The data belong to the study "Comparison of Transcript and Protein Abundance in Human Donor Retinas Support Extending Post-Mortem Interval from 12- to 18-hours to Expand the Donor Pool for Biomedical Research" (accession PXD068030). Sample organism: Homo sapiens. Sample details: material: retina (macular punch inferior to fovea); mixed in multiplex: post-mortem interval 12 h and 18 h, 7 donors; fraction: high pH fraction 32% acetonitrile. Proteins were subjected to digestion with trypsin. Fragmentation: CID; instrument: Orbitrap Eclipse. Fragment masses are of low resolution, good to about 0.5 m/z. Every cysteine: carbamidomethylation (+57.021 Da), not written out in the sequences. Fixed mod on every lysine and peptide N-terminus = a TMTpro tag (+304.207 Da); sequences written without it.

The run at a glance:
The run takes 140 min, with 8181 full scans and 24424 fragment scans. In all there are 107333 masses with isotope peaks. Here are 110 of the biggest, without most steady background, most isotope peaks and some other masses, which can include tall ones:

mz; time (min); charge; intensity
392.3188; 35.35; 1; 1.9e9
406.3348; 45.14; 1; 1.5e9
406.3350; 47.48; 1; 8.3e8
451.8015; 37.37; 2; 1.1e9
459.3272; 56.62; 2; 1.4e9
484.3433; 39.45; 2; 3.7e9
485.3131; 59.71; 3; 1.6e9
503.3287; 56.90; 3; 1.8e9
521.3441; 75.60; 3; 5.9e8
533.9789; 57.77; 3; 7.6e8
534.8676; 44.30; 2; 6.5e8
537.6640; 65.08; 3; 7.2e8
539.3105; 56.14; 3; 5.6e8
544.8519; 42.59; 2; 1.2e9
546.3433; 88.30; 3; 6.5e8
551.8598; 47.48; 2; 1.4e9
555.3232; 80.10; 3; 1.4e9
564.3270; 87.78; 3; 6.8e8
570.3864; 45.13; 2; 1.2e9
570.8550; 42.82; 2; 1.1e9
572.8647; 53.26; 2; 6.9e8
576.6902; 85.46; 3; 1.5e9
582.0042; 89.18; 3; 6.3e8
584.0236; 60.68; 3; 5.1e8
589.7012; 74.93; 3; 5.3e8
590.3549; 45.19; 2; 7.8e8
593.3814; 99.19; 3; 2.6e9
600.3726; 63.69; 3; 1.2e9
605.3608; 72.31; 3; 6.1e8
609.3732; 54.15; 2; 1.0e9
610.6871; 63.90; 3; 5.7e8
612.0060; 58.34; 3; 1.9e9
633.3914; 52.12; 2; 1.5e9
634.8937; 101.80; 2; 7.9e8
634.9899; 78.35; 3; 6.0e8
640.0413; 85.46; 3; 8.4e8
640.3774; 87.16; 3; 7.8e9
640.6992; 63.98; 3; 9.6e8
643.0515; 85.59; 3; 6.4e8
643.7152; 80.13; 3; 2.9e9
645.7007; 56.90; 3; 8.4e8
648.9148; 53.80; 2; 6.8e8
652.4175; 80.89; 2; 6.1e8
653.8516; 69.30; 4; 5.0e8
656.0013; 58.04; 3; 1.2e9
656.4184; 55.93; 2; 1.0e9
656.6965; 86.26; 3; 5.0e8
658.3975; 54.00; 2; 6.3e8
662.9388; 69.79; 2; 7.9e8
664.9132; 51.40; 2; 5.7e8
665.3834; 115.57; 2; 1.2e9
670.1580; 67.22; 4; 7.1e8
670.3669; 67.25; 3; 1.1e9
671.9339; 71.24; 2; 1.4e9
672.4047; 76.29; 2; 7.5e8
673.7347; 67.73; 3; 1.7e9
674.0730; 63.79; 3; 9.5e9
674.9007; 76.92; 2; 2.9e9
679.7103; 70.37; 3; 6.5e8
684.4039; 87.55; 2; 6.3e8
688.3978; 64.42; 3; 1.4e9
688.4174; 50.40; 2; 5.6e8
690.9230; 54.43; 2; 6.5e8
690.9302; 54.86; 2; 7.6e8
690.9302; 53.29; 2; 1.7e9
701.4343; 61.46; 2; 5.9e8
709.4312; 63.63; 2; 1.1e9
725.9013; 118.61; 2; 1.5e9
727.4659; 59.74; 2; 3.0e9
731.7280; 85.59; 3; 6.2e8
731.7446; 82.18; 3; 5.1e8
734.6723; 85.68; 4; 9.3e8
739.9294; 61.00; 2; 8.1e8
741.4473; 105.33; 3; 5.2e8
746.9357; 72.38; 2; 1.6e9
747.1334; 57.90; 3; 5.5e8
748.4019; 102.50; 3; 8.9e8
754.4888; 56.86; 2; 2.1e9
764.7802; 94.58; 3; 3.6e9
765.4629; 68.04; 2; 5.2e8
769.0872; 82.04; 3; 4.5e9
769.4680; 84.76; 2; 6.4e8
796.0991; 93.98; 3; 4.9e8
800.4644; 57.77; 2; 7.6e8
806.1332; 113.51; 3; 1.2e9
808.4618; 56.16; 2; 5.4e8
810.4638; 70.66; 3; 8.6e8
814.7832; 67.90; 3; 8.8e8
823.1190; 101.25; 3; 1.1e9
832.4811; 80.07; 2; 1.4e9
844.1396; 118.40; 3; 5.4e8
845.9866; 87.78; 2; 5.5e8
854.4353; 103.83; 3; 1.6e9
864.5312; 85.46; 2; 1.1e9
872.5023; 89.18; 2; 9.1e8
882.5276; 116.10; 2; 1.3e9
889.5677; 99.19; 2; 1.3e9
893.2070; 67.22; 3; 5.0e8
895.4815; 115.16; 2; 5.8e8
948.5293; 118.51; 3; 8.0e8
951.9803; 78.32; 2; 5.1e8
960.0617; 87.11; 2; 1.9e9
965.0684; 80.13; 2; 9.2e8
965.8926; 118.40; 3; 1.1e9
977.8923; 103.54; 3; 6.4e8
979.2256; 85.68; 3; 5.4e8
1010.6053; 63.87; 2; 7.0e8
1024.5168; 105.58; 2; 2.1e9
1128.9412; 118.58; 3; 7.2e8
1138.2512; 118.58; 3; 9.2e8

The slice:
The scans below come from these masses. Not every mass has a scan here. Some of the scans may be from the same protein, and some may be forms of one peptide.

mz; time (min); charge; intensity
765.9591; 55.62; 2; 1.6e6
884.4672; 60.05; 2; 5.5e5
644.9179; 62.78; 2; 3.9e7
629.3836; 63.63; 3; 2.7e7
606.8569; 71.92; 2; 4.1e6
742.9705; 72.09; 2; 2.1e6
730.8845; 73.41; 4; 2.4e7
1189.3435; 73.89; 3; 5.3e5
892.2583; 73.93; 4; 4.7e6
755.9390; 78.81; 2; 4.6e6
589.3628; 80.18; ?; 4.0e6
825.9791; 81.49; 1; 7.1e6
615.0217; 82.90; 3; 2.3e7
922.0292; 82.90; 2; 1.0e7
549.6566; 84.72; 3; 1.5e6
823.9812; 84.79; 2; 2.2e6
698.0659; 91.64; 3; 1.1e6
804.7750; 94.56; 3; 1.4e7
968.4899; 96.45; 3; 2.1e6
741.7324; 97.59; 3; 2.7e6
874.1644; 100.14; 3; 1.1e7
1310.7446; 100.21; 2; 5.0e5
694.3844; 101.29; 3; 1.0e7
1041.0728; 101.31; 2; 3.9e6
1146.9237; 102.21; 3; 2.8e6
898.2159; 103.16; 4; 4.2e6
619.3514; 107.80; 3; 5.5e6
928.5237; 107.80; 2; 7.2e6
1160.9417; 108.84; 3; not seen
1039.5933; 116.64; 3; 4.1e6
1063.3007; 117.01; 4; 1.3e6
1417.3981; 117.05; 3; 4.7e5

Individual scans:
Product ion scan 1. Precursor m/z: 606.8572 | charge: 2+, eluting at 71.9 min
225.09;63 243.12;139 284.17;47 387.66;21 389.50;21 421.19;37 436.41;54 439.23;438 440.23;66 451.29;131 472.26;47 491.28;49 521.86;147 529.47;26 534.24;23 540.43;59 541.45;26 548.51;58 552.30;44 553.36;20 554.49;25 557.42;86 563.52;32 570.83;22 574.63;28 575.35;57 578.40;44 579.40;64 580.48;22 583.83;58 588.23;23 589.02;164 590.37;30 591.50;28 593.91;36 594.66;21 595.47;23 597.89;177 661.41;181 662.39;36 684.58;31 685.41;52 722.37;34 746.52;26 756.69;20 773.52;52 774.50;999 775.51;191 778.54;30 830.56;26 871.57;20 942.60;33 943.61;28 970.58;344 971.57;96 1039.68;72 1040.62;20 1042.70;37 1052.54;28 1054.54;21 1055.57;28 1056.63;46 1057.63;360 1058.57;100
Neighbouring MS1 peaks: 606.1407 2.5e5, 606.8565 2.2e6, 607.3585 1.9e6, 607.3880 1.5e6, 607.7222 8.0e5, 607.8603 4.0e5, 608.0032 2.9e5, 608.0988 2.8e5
Explained peaks:
* 774.50 = b(4)
* 439.23 = y(4)
* 1057.63 = b(7)
* 970.58 = b(6)
* 775.51 = b(4) 13C
* 661.41 = b(3)
* 597.89 = parent-H2O²⁺
* 243.12 = y(2)
* 1058.57 = b(7) 13C
* 971.57 = b(6) 13C
* 1039.68 = b(7)-H2O
* 440.23 = y(4) 13C
* 225.09 = y(2)-H2O
* 491.28 = b(1)
* 552.30 = y(5)
* 421.19 = y(4)-H2O
* 662.39 = b(3) 13C
* 722.37 = y(7)
* 942.60 = a(6)
* 746.52 = a(4)
* 534.24 = y(5)-H2O
* 553.36 = y(5) 13C
* 1040.62 = b(7)-H2O 13C
* 871.57 = b(5)
Interpretation: WGLLPVSH
Confidence: very high, 99%

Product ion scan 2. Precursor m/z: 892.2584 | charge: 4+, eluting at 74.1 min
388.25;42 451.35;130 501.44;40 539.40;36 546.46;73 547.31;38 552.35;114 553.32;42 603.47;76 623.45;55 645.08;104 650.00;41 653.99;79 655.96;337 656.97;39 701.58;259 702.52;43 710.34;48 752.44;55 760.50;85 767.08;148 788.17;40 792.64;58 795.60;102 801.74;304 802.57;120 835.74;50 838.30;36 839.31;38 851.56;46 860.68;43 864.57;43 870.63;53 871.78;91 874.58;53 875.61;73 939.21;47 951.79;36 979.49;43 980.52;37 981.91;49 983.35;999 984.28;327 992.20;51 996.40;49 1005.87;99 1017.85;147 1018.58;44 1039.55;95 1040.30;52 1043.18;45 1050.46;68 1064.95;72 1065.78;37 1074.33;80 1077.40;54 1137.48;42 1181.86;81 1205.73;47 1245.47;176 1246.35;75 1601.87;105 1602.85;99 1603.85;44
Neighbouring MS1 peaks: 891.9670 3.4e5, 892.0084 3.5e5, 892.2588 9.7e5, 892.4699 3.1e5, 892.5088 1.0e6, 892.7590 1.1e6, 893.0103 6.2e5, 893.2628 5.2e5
Explained peaks:
* 983.35 = b(15)²⁺
* 801.74 = y(12)²⁺
* 701.58 = b(13)-H2O²⁺
* 1245.47 = b(20)²⁺
* 767.08 = b(14)²⁺
* 1017.85 = y(13)²⁺
* 451.35 = y(1)
* 552.35 = y(2)
* 1601.87 = y(12)
* 1602.85 = y(12) 13C
* 1074.33 = y(14)²⁺
* 875.61 = b(8)
* 623.45 = y(3)
* 752.44 = y(4)
* 851.56 = y(5)
* 553.32 = y(2) 13C
* 501.44 = b(2)-H2O
* 539.40 = y(7)²⁺
Interpretation: LTGAGGGGCGITLLKPGLEQPEVEATK
Confidence: very high, 99%

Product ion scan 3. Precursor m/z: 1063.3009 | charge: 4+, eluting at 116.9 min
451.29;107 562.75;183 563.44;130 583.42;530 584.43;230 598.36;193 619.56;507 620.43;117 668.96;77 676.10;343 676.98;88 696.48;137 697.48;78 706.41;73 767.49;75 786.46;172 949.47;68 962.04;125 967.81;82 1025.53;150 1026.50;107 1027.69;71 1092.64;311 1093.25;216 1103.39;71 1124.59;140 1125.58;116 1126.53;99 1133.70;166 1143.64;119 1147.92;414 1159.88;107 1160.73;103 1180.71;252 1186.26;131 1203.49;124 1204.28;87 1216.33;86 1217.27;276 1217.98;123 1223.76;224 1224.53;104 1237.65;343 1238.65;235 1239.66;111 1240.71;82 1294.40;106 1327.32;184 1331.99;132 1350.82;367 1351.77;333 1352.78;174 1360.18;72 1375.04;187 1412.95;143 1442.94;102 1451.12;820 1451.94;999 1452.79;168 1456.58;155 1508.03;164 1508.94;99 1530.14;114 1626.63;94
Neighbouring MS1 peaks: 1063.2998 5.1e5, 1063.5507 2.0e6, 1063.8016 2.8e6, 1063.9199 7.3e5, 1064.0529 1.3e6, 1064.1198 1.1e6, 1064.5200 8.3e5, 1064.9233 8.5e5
Explained peaks:
* 1451.12 = y(27)²⁺
* 583.42 = y(5)
* 619.56 = b(8)²⁺
* 1350.82 = b(9)
* 1237.65 = b(8)
* 676.10 = b(9)²⁺
* 1351.77 = b(9) 13C
* 1238.65 = b(8) 13C
* 584.43 = y(5) 13C
* 1223.76 = y(11)-NH3
* 1025.53 = b(6)
* 1124.59 = b(7)
* 696.48 = y(6)
* 1203.49 = b(19)²⁺
* 1026.50 = b(6) 13C
* 697.48 = y(6) 13C
* 767.49 = y(7)
* 706.41 = b(3)
Interpretation: LQCFGDVIIPNPLDTFGNVQMASSTDQTEALPLVVR
Confidence: high, 90%

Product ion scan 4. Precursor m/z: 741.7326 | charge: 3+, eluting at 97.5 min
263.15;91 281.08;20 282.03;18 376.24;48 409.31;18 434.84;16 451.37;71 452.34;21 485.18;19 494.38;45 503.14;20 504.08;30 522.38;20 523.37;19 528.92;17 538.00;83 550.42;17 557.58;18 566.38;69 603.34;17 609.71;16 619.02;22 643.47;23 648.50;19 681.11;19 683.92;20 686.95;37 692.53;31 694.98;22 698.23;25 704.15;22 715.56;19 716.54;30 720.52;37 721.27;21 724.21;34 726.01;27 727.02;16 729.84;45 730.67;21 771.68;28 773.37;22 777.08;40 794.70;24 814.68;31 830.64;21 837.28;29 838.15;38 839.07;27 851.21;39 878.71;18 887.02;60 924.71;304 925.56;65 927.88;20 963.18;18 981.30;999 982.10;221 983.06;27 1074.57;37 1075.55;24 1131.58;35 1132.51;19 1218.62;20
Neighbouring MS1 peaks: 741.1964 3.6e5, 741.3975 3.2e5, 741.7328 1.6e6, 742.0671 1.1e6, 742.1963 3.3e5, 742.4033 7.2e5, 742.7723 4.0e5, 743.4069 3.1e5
Explained peaks:
* 981.30 = b(17)²⁺
* 924.71 = b(16)²⁺
* 263.15 = y(2)
* 538.00 = y(9)²⁺ or b(9)-H2O²⁺
* 376.24 = y(3)
* 851.21 = b(15)²⁺
* 1074.57 = y(9)
* 1131.58 = y(10)
* 716.54 = b(5)
* 726.01 = b(13)²⁺
* 1075.55 = y(9) 13C
* 643.47 = b(12)-H2O²⁺
* 773.37 = y(6)
* 1218.62 = y(11)
* 1132.51 = y(10) 13C
Interpretation: GGALLTSTSGPGFHLM[Oxidation]LPF
Confidence: very high, 99%

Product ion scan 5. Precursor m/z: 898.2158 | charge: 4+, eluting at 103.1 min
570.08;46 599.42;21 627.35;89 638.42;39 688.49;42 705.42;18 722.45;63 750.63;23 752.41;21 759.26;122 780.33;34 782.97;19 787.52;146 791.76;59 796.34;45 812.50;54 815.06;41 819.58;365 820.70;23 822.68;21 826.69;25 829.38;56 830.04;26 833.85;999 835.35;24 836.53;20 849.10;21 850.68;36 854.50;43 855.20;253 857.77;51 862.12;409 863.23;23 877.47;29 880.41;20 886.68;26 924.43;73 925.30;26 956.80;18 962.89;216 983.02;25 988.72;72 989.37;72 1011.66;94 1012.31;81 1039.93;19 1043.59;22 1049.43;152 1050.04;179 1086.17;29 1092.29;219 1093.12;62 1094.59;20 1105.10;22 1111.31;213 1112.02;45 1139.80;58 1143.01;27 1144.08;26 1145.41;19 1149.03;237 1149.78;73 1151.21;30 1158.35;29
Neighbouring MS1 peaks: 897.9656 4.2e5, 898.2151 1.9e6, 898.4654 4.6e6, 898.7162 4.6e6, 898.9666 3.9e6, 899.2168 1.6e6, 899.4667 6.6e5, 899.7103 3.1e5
Explained peaks:
* 1149.03 = y(17)-H2O²⁺ or b(25)³⁺
* 1092.29 = b(23)³⁺
* 962.89 = b(20)³⁺
* 1111.31 = b(24)³⁺
* 1049.43 = b(22)³⁺
* 1011.66 = b(21)³⁺
* 627.35 = b(4)
* 705.42 = y(6)
Interpretation: GAGHPCYLDKPEEWHTGLLDFLQGLQ
Confidence: very high, 98%

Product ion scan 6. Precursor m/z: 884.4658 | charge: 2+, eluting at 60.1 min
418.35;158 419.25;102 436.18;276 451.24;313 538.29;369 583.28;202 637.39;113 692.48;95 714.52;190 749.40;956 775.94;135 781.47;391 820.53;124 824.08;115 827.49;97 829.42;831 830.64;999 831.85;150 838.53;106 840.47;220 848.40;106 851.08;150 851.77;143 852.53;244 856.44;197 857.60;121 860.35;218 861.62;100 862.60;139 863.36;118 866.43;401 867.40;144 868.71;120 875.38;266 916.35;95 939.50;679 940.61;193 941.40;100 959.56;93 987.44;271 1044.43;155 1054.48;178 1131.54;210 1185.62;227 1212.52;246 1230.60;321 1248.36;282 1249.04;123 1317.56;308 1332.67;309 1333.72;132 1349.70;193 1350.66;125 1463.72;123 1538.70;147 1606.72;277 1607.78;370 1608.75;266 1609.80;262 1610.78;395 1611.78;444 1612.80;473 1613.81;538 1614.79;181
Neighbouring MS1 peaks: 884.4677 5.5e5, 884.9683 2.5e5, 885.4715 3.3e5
Explained peaks:
* 829.42 = b(4)
* 939.50 = y(7)
* 781.47 = y(5)
* 538.29 = y(2)
* 1230.60 = b(9)
* 451.24 = y(1)
* 1332.67 = y(10)
* 1317.56 = b(10)
* 436.18 = b(1)
* 987.44 = b(6)
* 875.38 = parent-H2O²⁺
* 1212.52 = b(9)-H2O
* 852.53 = y(6)
* 1185.62 = y(9)
* 1131.54 = b(8)
* 583.28 = b(2)
* 940.61 = y(7) 13C
* 1054.48 = y(8)
* 1044.43 = b(7)
* 1333.72 = y(10) 13C
* 637.39 = y(3)
* 916.35 = b(5)
Interpretation: MFMDSAGSVSK
Confidence: very high, 99%

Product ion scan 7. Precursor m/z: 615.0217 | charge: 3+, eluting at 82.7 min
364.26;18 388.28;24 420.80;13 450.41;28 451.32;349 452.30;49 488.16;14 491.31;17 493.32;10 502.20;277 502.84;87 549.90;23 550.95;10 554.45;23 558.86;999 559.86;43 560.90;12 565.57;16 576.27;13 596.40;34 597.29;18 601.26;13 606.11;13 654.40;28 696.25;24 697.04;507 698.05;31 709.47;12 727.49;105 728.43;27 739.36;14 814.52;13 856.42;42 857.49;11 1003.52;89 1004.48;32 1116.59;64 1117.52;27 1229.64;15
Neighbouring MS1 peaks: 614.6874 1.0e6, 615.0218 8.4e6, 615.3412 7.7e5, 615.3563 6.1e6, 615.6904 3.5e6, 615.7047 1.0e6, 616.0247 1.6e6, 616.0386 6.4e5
Explained peaks:
* 558.86 = b(7)²⁺
* 697.04 = b(9)²⁺
* 451.32 = y(1)
* 502.20 = b(6)²⁺
* 727.49 = y(3)
* 1003.52 = b(6)
* 1116.59 = b(7)
* 452.30 = y(1) 13C
* 856.42 = b(5)
* 596.40 = y(2)-H2O
* 1004.48 = b(6) 13C
* 654.40 = b(3)
* 728.43 = y(3) 13C
* 1117.52 = b(7) 13C
* 549.90 = b(7)-H2O²⁺
* 491.31 = b(2)
* 1229.64 = b(8)
* 857.49 = b(5) 13C
Interpretation: SVYSDFLLYK
Confidence: very high, 99%

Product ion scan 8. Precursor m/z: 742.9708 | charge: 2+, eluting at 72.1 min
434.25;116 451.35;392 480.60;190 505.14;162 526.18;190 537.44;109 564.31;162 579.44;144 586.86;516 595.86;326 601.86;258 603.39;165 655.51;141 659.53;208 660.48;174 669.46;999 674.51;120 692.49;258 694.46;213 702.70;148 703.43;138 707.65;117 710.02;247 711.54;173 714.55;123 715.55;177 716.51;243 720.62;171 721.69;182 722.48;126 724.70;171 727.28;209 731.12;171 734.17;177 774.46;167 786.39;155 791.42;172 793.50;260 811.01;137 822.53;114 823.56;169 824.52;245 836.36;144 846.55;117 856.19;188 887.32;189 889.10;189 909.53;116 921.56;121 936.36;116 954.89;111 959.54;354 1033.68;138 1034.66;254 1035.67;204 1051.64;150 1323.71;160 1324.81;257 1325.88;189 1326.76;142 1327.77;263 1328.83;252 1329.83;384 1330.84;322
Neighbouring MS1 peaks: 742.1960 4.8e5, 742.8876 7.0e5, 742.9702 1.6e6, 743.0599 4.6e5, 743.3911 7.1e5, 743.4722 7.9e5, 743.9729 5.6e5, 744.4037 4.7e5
Explained peaks:
* 451.35 = y(1)
* 793.50 = b(4)
* 692.49 = y(3)
* 1034.66 = b(6)
* 694.46 = b(3)
* 1035.67 = b(6) 13C
* 734.17 = parent-H2O²⁺
* 791.42 = y(4)
* 564.31 = y(2) or b(2)-NH3
* 1051.64 = y(6)
* 921.56 = b(5)
* 674.51 = y(3)-H2O
* 434.25 = b(1)
Interpretation: EFLVQLK
Confidence: high, 90%

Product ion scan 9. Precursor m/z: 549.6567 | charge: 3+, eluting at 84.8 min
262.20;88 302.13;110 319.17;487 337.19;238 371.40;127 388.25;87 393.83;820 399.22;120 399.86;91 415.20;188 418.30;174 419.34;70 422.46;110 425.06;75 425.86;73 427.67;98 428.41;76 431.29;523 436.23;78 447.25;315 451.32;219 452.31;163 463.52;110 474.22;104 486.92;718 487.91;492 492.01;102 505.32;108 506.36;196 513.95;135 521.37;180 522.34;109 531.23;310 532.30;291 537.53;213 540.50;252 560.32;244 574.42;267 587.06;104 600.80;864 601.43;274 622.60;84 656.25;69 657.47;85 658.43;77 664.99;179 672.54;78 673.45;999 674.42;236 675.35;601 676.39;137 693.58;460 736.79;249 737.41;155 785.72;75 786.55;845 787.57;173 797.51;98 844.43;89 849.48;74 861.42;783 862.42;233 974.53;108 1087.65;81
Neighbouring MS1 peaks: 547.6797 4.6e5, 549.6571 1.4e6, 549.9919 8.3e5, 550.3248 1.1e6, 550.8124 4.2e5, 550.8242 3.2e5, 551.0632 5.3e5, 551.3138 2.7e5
Explained peaks:
* 673.45 = b(4)
* 600.80 = b(8)²⁺
* 786.55 = b(5)
* 393.83 = b(5)²⁺
* 861.42 = y(7)
* 486.92 = b(6)²⁺
* 675.35 = y(6)
* 431.29 = y(7)²⁺
* 319.17 = y(3)
* 693.58 = b(10)²⁺
* 447.25 = y(4)
* 574.42 = b(3)
* 560.32 = y(5)
* 674.42 = b(4) 13C
* 862.42 = y(7) 13C
* 537.53 = y(9)²⁺
* 664.99 = b(9)²⁺
* 787.57 = b(5) 13C
* 737.41 = b(11)²⁺
* 676.39 = y(6) 13C
* 302.13 = y(3)-NH3
* 974.53 = y(8)
* 587.06 = y(10)²⁺
* 844.43 = y(7)-NH3
* 262.20 = y(2)
* 1087.65 = b(7)
Interpretation: GLVVIWDLQGSR
Confidence: very high, 99%

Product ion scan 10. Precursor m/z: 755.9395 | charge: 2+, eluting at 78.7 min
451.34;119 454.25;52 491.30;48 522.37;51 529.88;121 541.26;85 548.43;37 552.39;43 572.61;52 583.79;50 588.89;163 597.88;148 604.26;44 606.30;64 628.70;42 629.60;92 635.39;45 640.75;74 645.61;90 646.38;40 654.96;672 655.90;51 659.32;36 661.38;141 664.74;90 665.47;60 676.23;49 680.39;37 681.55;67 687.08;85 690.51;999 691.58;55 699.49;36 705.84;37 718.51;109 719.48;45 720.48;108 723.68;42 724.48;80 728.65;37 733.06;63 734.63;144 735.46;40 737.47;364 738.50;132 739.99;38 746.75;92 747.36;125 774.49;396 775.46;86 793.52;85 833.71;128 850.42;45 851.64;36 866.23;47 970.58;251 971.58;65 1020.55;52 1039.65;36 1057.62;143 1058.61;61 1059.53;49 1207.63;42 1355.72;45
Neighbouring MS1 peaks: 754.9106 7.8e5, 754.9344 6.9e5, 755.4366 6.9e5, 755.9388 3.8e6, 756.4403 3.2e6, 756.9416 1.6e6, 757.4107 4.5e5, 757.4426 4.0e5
Against scan 1, this peptide measures about 298.16 Da heavier. The peaks in common include scan 1's b(1), b(3), b(4), b(6) and b(7). Moved by the same mass: that scan's y(2) to 541.26 (y(5) here), y(4) to 737.47 (y(7) here), y(5) to 850.42 (y(8) here), y(7) to 1020.55 (y(10) here).
Explained peaks:
* 690.51 = b(10)²⁺
* 654.96 = b(9)²⁺
* 774.49 = b(4)
* 737.47 = y(7)
* 970.58 = b(6)
* 597.88 = b(8)²⁺
* 1057.62 = b(7)
* 661.38 = b(3)
* 738.50 = y(7) 13C
* 746.75 = parent-H2O²⁺
* 775.46 = b(4) 13C
* 541.26 = y(5)
* 971.58 = b(6) 13C
* 1058.61 = b(7) 13C
* 454.25 = y(4)
* 1020.55 = y(10)
* 491.30 = b(1)
* 850.42 = y(8)
* 548.43 = b(2)
* 1039.65 = b(7)-H2O
Interpretation: WGLLPVSHNAL
Confidence: very high, 99%

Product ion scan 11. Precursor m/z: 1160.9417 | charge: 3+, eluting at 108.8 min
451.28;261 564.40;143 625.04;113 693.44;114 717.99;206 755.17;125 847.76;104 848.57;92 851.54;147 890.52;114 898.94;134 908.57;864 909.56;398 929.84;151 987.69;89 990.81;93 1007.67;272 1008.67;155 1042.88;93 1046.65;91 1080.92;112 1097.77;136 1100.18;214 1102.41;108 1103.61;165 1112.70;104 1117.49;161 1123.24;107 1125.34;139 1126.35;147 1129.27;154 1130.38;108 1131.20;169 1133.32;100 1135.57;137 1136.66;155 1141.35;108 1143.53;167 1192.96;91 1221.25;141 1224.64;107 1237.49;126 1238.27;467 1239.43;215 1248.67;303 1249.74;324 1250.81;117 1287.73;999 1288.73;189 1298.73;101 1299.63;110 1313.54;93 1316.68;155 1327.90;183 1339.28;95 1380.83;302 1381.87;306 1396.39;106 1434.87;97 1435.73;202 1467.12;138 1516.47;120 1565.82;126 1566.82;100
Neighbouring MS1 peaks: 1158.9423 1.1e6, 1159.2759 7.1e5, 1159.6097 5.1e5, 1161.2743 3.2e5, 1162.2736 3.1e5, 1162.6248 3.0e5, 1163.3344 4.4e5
Explained peaks:
* 908.57 = y(6)
* 909.56 = y(6) 13C
* 1381.87 = y(10) 13C
* 1248.67 = b(8)
* 1380.83 = y(10)
* 1007.67 = y(7)
* 451.28 = y(1)
* 1008.67 = y(7) 13C
* 851.54 = y(5)
* 564.40 = y(2)
* 1135.57 = b(7)
* 1565.82 = b(10)
* 755.17 = y(11)²⁺
* 693.44 = y(3)
* 890.52 = y(6)-H2O
* 1566.82 = b(10) 13C
* 1434.87 = b(9)
Interpretation: PMPLQTYIWMEYDQPLYVGSAELK
Confidence: very high, 99%

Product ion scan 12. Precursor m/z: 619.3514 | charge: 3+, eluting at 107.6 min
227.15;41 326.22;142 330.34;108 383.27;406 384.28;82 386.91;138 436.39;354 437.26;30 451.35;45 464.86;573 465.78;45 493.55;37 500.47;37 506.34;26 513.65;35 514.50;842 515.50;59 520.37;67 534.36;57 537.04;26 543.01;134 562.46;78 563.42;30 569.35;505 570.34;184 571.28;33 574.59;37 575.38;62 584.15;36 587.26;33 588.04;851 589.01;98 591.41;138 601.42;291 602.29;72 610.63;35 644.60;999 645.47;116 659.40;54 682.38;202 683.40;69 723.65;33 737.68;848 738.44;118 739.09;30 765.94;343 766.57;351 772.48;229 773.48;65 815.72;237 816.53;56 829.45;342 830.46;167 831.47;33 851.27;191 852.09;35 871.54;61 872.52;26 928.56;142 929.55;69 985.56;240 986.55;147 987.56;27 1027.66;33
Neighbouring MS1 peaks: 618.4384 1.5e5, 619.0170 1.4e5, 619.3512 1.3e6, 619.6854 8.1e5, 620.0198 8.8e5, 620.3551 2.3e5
Explained peaks:
* 644.60 = b(10)²⁺
* 588.04 = b(9)²⁺
* 737.68 = b(11)²⁺
* 514.50 = b(8)²⁺
* 464.86 = y(8)²⁺ or b(7)²⁺
* 569.35 = y(5)
* 383.27 = y(4)
* 436.39 = b(6)²⁺
* 765.94 = b(12)²⁺
* 829.45 = y(7)
* 985.56 = y(9)
* 815.72 = b(13)²⁺
* 772.48 = b(5)
* 682.38 = y(6)
* 851.27 = b(14)²⁺
* 570.34 = y(5) 13C
* 830.46 = y(7) 13C
* 986.55 = y(9) 13C
* 928.56 = y(8) or b(7)
* 326.22 = y(3)
* 386.91 = b(5)²⁺
* 543.01 = y(10)²⁺
* 330.34 = b(4)²⁺
* 384.28 = y(4) 13C
* 562.46 = b(3)
* 683.40 = y(6) 13C
* 773.48 = b(5) 13C
* 871.54 = b(6)
* 534.36 = a(3)
* 659.40 = b(4)
* 227.15 = y(2)
* 1027.66 = b(8)
* 563.42 = b(3) 13C
* 872.52 = b(6) 13C
Interpretation: AADPLVGVFLWGVAH
Confidence: very high, 99%

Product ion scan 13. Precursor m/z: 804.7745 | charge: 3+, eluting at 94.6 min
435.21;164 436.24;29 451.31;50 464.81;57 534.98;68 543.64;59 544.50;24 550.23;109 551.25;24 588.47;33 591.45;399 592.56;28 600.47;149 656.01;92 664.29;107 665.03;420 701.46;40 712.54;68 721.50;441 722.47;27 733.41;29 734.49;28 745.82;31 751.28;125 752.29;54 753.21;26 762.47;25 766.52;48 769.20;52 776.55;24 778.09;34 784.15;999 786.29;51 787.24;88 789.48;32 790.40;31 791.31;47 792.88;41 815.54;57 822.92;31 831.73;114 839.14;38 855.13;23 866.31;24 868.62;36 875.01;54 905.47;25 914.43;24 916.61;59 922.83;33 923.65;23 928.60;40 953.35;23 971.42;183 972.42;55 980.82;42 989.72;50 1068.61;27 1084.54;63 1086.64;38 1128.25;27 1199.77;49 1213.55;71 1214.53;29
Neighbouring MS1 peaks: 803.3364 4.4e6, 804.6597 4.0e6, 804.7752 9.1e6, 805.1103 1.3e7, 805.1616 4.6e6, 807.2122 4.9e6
Explained peaks:
* 721.50 = b(11)²⁺
* 665.03 = b(10)²⁺
* 591.45 = b(9)-H2O²⁺
* 971.42 = y(8)
* 435.21 = y(3)
* 600.47 = b(9)²⁺
* 751.28 = y(6)
* 831.73 = b(13)²⁺
* 550.23 = y(4)
* 664.29 = y(5)
* 656.01 = b(10)-H2O²⁺
* 1213.55 = y(10)
* 1084.54 = y(9)
* 815.54 = b(5)
* 972.42 = y(8) 13C
* 752.29 = y(6) 13C
* 875.01 = b(14)²⁺
* 1199.77 = b(9)
* 928.60 = b(6)
* 701.46 = b(4)
* 1086.64 = b(8)
* 588.47 = b(3)
* 436.24 = y(3) 13C
* 1214.53 = y(10) 13C
* 551.25 = y(4) 13C
* 953.35 = y(8)-H2O
Interpretation: AVLLNLGTIELYGSNDPYR
Confidence: very high, 99%

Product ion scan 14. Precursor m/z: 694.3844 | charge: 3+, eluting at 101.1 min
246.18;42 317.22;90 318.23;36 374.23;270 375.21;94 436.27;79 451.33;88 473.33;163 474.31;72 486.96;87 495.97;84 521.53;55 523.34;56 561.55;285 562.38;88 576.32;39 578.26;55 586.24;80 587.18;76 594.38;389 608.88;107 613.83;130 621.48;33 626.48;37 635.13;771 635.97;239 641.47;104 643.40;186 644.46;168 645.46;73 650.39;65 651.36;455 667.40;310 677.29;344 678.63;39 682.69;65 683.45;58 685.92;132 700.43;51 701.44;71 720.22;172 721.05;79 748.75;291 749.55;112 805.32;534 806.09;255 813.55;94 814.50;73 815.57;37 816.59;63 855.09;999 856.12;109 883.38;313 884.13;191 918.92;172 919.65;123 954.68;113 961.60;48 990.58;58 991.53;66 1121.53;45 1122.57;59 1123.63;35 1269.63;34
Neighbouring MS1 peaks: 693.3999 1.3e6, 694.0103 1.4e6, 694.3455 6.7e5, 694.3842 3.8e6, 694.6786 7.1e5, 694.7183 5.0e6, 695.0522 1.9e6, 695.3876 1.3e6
Explained peaks:
* 635.13 = b(8)²⁺
* 805.32 = b(12)²⁺
* 883.38 = b(14)²⁺
* 748.75 = b(11)²⁺
* 561.55 = b(7)²⁺
* 374.23 = y(4)
* 643.40 = y(7)
* 720.22 = b(10)²⁺
* 918.92 = b(15)²⁺
* 473.33 = y(5)
* 813.55 = y(9)
* 375.21 = y(4) 13C
* 317.22 = y(3)
* 495.97 = b(6)²⁺
* 586.24 = y(6)
* 474.31 = y(5) 13C
* 990.58 = b(6)
* 700.43 = y(8)
* 1121.53 = b(7)
* 246.18 = y(2)
Interpretation: LNLDTEMFIGGLVGAAR
Confidence: high, 90%

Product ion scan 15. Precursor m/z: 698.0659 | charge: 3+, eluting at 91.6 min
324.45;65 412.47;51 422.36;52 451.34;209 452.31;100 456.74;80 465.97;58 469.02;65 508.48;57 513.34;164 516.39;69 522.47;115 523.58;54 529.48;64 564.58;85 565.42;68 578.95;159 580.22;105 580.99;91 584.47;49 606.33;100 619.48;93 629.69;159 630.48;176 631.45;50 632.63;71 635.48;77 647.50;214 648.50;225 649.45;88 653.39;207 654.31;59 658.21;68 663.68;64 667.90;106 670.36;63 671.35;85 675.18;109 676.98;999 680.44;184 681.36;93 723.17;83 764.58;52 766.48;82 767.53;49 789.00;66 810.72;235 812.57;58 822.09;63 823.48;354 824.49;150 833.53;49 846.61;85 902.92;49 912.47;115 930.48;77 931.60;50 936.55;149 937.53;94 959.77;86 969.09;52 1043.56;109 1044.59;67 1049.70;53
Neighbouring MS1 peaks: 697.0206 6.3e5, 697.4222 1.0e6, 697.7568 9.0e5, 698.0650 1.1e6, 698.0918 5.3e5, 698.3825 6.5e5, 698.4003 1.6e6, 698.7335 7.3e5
Explained peaks:
* 823.48 = y(7)
* 653.39 = y(5)
* 680.44 = b(3)
* 578.95 = b(7)²⁺
* 824.49 = y(7) 13C
* 936.55 = y(8)
* 912.47 = b(5)-H2O
* 522.47 = b(6)²⁺
* 1043.56 = b(6)
* 937.53 = y(8) 13C
* 681.36 = b(3) 13C
* 959.77 = b(14)²⁺
* 846.61 = b(12)²⁺
* 766.48 = y(6)
* 930.48 = b(5)
* 1044.59 = b(6) 13C
* 789.00 = b(11)²⁺
* 469.02 = y(8)²⁺
* 654.31 = y(5) 13C
* 1049.70 = y(9)
* 764.58 = y(13)²⁺
* 412.47 = y(7)²⁺
* 931.60 = b(5) 13C
* 767.53 = y(6) 13C
* 902.92 = b(13)²⁺
Interpretation: IM[Oxidation]DYSLLLGIHDIIR
Confidence: very high, 99%

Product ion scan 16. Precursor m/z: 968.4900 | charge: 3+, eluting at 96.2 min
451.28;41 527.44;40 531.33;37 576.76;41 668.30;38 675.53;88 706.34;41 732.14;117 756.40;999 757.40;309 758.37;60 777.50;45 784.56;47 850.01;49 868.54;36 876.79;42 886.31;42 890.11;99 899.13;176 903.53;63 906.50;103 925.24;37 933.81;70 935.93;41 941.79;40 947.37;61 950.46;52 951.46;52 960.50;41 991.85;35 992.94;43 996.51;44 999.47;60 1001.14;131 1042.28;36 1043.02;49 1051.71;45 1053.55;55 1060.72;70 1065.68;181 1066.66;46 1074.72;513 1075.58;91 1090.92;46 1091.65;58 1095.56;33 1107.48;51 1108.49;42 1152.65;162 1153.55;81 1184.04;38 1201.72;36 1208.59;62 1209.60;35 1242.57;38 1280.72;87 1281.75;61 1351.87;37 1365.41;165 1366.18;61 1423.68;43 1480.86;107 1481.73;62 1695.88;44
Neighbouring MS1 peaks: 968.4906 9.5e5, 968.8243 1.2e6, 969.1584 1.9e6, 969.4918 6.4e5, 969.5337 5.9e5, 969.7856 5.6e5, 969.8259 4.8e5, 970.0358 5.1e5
Explained peaks:
* 756.40 = y(6)
* 1074.72 = b(17)²⁺
* 757.40 = y(6) 13C
* 1065.68 = b(17)-H2O²⁺
* 899.13 = b(14)²⁺
* 1365.41 = b(22)²⁺
* 1152.65 = b(8)
* 1001.14 = b(16)²⁺
* 732.14 = b(11)-H2O²⁺
* 1480.86 = b(11)
* 906.50 = b(6)
* 890.11 = b(14)-H2O²⁺
* 1280.72 = b(9)
* 1153.55 = b(8) 13C
* 903.53 = y(7)
* 1481.73 = b(11) 13C
* 1208.59 = y(10)
* 1281.75 = b(9) 13C
* 999.47 = y(17)²⁺
* 1053.55 = b(7)
* 1107.48 = y(9)
* 784.56 = b(12)²⁺
* 777.50 = b(5)
* 1695.88 = b(13)
* 1423.68 = y(12)
* 1108.49 = y(9) 13C
* 960.50 = y(8)
* 706.34 = b(4)
* 531.33 = y(4)
* 1209.60 = y(10) 13C
Interpretation: NSSLAEFVQSLSQTM[Oxidation]GFPQDQIR
Confidence: very high, 99%

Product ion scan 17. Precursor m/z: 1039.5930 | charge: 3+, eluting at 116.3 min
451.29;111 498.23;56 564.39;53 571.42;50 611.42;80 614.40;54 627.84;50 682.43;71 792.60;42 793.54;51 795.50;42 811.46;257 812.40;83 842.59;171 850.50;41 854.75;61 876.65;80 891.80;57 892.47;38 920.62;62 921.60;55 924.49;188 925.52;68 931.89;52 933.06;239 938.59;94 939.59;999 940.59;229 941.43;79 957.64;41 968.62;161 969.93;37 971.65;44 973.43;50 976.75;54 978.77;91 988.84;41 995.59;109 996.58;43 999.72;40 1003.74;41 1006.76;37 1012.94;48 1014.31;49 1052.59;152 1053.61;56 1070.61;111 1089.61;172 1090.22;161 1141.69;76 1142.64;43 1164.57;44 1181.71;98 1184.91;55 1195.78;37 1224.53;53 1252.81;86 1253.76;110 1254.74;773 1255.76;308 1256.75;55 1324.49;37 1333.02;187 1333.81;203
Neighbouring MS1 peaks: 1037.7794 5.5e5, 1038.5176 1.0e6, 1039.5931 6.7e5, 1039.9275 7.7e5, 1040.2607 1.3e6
Explained peaks:
* 939.59 = y(5)
* 1254.74 = b(9)
* 1255.76 = b(9) 13C
* 933.06 = b(15)²⁺
* 940.59 = y(5) 13C
* 1333.81 = b(10)-H2O or b(22)²⁺
* 1089.61 = b(18)²⁺
* 842.59 = y(4)
* 968.62 = b(16)²⁺
* 1052.59 = y(6) or b(7)-H2O
* 1070.61 = b(7)
* 451.29 = y(1)
* 1181.71 = y(7)
* 1252.81 = y(8)
* 876.65 = b(14)²⁺
* 1141.69 = b(8)
* 614.40 = y(2)
* 1142.64 = b(8) 13C
* 957.64 = b(6)
Interpretation: ISTYSTIAIPSIEAIAELPLDYK
Confidence: very high, 99%

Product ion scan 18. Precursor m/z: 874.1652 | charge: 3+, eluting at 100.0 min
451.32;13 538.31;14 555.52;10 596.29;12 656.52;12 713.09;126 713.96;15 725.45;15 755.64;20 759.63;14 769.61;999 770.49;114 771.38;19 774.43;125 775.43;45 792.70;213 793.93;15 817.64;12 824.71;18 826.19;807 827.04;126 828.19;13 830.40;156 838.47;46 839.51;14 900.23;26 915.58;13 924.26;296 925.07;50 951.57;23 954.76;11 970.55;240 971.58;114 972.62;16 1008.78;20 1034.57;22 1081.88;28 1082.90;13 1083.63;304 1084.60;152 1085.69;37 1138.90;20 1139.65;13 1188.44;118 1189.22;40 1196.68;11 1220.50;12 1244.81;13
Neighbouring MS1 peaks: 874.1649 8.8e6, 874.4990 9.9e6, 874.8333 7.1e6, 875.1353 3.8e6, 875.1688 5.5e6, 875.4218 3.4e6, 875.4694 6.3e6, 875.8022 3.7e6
Explained peaks:
* 769.61 = b(12)²⁺
* 826.19 = b(13)²⁺
* 1083.63 = y(10)
* 924.26 = b(15)²⁺
* 970.55 = y(9)
* 1084.60 = y(10) 13C
* 713.09 = b(11)²⁺
* 774.43 = y(7)
* 1188.44 = b(20)²⁺
* 971.58 = y(9) 13C
* 775.43 = y(7) 13C
* 1081.88 = b(18)²⁺
Interpretation: HIAQLAGNSDLILPVPAFNVIN
Confidence: very high, 99%

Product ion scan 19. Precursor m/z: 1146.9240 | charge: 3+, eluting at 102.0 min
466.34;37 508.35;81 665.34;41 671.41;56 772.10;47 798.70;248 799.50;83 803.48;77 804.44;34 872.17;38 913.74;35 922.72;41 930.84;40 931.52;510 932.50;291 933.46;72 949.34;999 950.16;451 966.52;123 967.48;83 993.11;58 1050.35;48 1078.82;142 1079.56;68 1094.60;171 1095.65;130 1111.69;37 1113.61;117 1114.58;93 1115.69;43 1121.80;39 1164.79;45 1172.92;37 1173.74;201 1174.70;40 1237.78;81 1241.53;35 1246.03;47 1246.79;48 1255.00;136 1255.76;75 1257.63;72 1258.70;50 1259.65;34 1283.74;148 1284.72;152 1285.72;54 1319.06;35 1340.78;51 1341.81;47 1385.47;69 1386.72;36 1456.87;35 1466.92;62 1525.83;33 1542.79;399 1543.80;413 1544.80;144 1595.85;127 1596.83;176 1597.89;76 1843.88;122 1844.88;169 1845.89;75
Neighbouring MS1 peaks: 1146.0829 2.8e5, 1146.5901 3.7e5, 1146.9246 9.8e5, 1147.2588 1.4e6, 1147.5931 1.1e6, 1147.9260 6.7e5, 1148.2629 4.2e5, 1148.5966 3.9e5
Explained peaks:
* 949.34 = y(13)²⁺
* 931.52 = y(5)
* 1543.80 = b(12) 13C
* 1542.79 = b(12)
* 932.50 = y(5) 13C
* 798.70 = y(10)²⁺
* 1094.60 = y(6)
* 1844.88 = b(15) 13C
* 1283.74 = b(9)
* 1078.82 = y(16)²⁺
* 1255.00 = b(20)²⁺
* 1095.65 = y(6) 13C
* 1595.85 = y(10)
* 966.52 = b(6)
* 1843.88 = b(15)
* 1113.61 = b(7)
* 1114.58 = b(7) 13C
* 967.48 = b(6) 13C
* 508.35 = y(2)
* 803.48 = b(5)
* 1257.63 = y(7)
* 671.41 = y(3)
* 1340.78 = b(10)
* 1258.70 = y(7) 13C
* 772.10 = b(12)²⁺
* 1341.81 = b(10) 13C
* 922.72 = b(15)²⁺
* 872.17 = y(11)²⁺
* 466.34 = y(5)²⁺
* 804.44 = b(5) 13C
* 1525.83 = b(12)-NH3
Interpretation: VGNVEYFGLGN[Deamidated]SPGFPLQYYPYYGK
Confidence: low, 60%
Lower-ranked matches: VGN[Deamidated]VEYFGLGNSPGFPLQYYPYYGK [very low, 15%]; another sequence or form [very low, 25%]
The doubt is over which residue is modified.

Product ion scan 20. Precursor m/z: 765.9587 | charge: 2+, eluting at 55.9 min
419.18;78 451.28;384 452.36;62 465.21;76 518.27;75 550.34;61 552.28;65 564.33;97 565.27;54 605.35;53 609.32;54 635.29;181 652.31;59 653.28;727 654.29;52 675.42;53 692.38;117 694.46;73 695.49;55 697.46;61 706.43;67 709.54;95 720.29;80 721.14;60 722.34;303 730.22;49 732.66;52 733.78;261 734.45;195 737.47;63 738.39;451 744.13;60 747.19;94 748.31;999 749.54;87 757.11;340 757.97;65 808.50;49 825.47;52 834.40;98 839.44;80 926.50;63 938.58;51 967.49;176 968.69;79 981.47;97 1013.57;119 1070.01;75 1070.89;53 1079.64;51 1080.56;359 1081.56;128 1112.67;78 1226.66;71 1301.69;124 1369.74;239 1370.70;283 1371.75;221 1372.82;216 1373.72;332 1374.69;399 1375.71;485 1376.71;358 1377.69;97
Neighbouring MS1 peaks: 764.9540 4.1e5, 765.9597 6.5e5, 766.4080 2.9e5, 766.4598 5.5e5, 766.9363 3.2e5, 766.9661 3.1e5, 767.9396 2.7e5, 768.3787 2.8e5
Explained peaks:
* 451.28 = y(1)
* 1080.56 = b(7)
* 757.11 = parent-H2O²⁺
* 967.49 = b(6)
* 1081.56 = b(7) 13C
* 1013.57 = y(6)
* 692.38 = b(4) or y(3)
* 564.33 = y(2)
* 419.18 = b(1)
* 1112.67 = y(7)
* 518.27 = b(2)
* 926.50 = y(5)
* 452.36 = y(1) 13C
* 605.35 = b(3)
Interpretation: NVSSFQLK
Confidence: very high, 99%

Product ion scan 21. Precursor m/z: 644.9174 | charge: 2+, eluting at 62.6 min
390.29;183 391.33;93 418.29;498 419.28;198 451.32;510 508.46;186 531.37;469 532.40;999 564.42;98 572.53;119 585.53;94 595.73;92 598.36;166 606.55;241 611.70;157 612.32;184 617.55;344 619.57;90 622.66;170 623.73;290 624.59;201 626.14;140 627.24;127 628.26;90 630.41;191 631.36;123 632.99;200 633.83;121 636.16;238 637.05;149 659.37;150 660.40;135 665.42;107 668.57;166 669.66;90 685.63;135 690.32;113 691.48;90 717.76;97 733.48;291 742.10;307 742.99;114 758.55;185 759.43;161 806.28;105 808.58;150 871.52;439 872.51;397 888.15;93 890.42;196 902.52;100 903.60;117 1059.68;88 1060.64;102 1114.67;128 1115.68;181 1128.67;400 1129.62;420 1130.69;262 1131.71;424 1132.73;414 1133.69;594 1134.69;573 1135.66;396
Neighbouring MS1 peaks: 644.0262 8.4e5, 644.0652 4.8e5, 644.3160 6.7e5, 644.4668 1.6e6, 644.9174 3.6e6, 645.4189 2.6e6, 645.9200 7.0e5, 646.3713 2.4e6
Explained peaks:
* 418.29 = b(1)
* 531.37 = b(2)
* 871.52 = y(8)
* 636.16 = parent-H2O²⁺
* 419.28 = b(1) 13C
* 630.41 = b(3)
* 758.55 = y(7)
* 612.32 = b(3)-H2O
* 390.29 = a(1)
* 659.37 = y(6)
* 1114.67 = b(8)
* 902.52 = b(6)
Interpretation: ILVGTNLVR
Confidence: moderate, 70%
Lower-ranked matches: another sequence or form [very low, 30%]

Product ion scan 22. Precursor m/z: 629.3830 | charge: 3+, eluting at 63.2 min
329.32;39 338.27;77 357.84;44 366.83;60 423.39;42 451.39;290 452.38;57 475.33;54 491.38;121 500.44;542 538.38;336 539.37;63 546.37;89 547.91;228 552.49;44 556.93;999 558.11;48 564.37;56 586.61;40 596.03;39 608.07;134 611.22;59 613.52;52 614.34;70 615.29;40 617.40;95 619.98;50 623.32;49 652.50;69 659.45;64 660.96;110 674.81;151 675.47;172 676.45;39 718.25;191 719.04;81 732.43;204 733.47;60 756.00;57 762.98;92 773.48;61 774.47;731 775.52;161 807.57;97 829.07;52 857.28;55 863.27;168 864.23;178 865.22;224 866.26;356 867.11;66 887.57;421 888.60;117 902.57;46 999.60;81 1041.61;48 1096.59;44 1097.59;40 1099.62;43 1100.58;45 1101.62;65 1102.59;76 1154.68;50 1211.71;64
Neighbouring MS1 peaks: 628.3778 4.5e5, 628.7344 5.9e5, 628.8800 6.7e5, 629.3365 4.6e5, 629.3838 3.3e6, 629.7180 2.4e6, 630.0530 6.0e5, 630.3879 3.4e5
Explained peaks:
* 556.93 = y(8)²⁺
* 774.47 = b(5)
* 500.44 = y(7)²⁺
* 887.57 = b(6)
* 538.38 = y(2)
* 451.39 = y(1)
* 547.91 = y(8)-H2O²⁺
* 732.43 = y(4)
* 718.25 = b(12)²⁺
* 675.47 = y(3)
* 775.52 = b(5) 13C
* 674.81 = b(11)²⁺
* 491.38 = y(7)-H2O²⁺
* 888.60 = b(6) 13C
* 546.37 = b(3)
* 999.60 = y(7)
* 338.27 = y(3)²⁺
* 614.34 = y(9)²⁺
* 1211.71 = b(10)
* 659.45 = b(4)
* 539.37 = y(2) 13C
* 733.47 = y(4) 13C
* 366.83 = y(4)²⁺
* 452.38 = y(1) 13C
* 756.00 = y(12)²⁺
* 475.33 = b(2)
* 1154.68 = b(9)
* 1041.61 = b(8)
* 902.57 = y(6)
* 423.39 = y(5)²⁺
* 676.45 = y(3) 13C
Interpretation: AVAIDLPGLGHSK
Confidence: very high, 99%

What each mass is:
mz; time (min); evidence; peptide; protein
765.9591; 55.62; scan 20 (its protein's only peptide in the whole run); NVSSFQLK; SMARCA1 (rests on one peptide)
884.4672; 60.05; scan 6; MFMDSAGSVSK; ERLIN2
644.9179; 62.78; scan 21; ILVGTNLVR (uncertain); VPS35, if the peptide is right
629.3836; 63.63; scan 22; AVAIDLPGLGHSK; ABHD14B
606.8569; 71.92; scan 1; WGLLPVSH; ADD2
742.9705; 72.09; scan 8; EFLVQLK; PIP4K2C (or a close relative)
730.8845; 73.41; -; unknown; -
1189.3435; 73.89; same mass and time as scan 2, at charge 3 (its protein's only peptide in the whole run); LTGAGGGGCGITLLKPGLEQPEVEATK; MVK (rests on one peptide)
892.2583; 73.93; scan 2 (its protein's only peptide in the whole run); LTGAGGGGCGITLLKPGLEQPEVEATK; MVK (rests on one peptide)
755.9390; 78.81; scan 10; WGLLPVSHNAL; ADD2
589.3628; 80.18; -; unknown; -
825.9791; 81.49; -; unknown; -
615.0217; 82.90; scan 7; SVYSDFLLYK; CTSB
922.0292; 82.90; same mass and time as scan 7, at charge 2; SVYSDFLLYK; CTSB
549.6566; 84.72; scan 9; GLVVIWDLQGSR; LLGL2
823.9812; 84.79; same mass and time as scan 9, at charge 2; GLVVIWDLQGSR; LLGL2
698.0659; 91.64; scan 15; IM[Oxidation]DYSLLLGIHDIIR; PIP4K2C
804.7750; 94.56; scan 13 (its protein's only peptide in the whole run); AVLLNLGTIELYGSNDPYR; STXBP5 (rests on one peptide)
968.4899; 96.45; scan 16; NSSLAEFVQSLSQTM[Oxidation]GFPQDQIR; USP7
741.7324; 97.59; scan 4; GGALLTSTSGPGFHLM[Oxidation]LPF; ERLIN2
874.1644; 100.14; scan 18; HIAQLAGNSDLILPVPAFNVIN; ENO2
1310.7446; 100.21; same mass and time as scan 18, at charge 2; HIAQLAGNSDLILPVPAFNVIN; ENO2
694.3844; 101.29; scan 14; LNLDTEMFIGGLVGAAR; CNTNAP1
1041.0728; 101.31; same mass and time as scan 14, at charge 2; LNLDTEMFIGGLVGAAR; CNTNAP1
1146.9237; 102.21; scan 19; VGNVEYFGLGN[Deamidated]SPGFPLQYYPYYGK (uncertain); ATP1B1, if the peptide is right
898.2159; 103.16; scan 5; GAGHPCYLDKPEEWHTGLLDFLQGLQ; ABHD14B
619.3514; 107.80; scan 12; AADPLVGVFLWGVAH; PIP4K2C
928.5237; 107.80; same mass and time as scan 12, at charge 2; AADPLVGVFLWGVAH; PIP4K2C
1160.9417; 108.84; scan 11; PMPLQTYIWMEYDQPLYVGSAELK; CNTNAP1
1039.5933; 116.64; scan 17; ISTYSTIAIPSIEAIAELPLDYK; NT5DC1
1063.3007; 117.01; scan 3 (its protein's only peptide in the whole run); LQCFGDVIIPNPLDTFGNVQMASSTDQTEALPLVVR; PROX1 (rests on one peptide)
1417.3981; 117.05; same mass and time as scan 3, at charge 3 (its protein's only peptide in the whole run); LQCFGDVIIPNPLDTFGNVQMASSTDQTEALPLVVR; PROX1 (rests on one peptide)

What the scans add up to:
- Scans 1 and 10: 2 peptides of Beta-adducin (ADD2, P35612). These scans cover residues 241-251 of its 726 residues.
- Scans 4 and 6: 2 peptides of Erlin-2 (ERLIN2, O94905). These scans cover residues 37-55 and 304-314 of its 339 residues.
- Scans 5 and 22: 2 peptides of Putative protein-lysine deacylase ABHD14B (ABHD14B, Q96IU4). These scans cover residues 64-76 and 185-210 of its 210 residues.
- Scans 8, 12 and 15: 3 peptides of Phosphatidylinositol 5-phosphate 4-kinase type-2 gamma (PIP4K2C, Q8TBX8). These scans cover residues 43-57 and 271-292 of its 421 residues. 1 of the peptides could also come from a close relative.
- Scans 11 and 14: 2 peptides of Contactin-associated protein 1 (CNTNAP1, P78357). These scans cover residues 295-311 and 900-923 of its 1384 residues.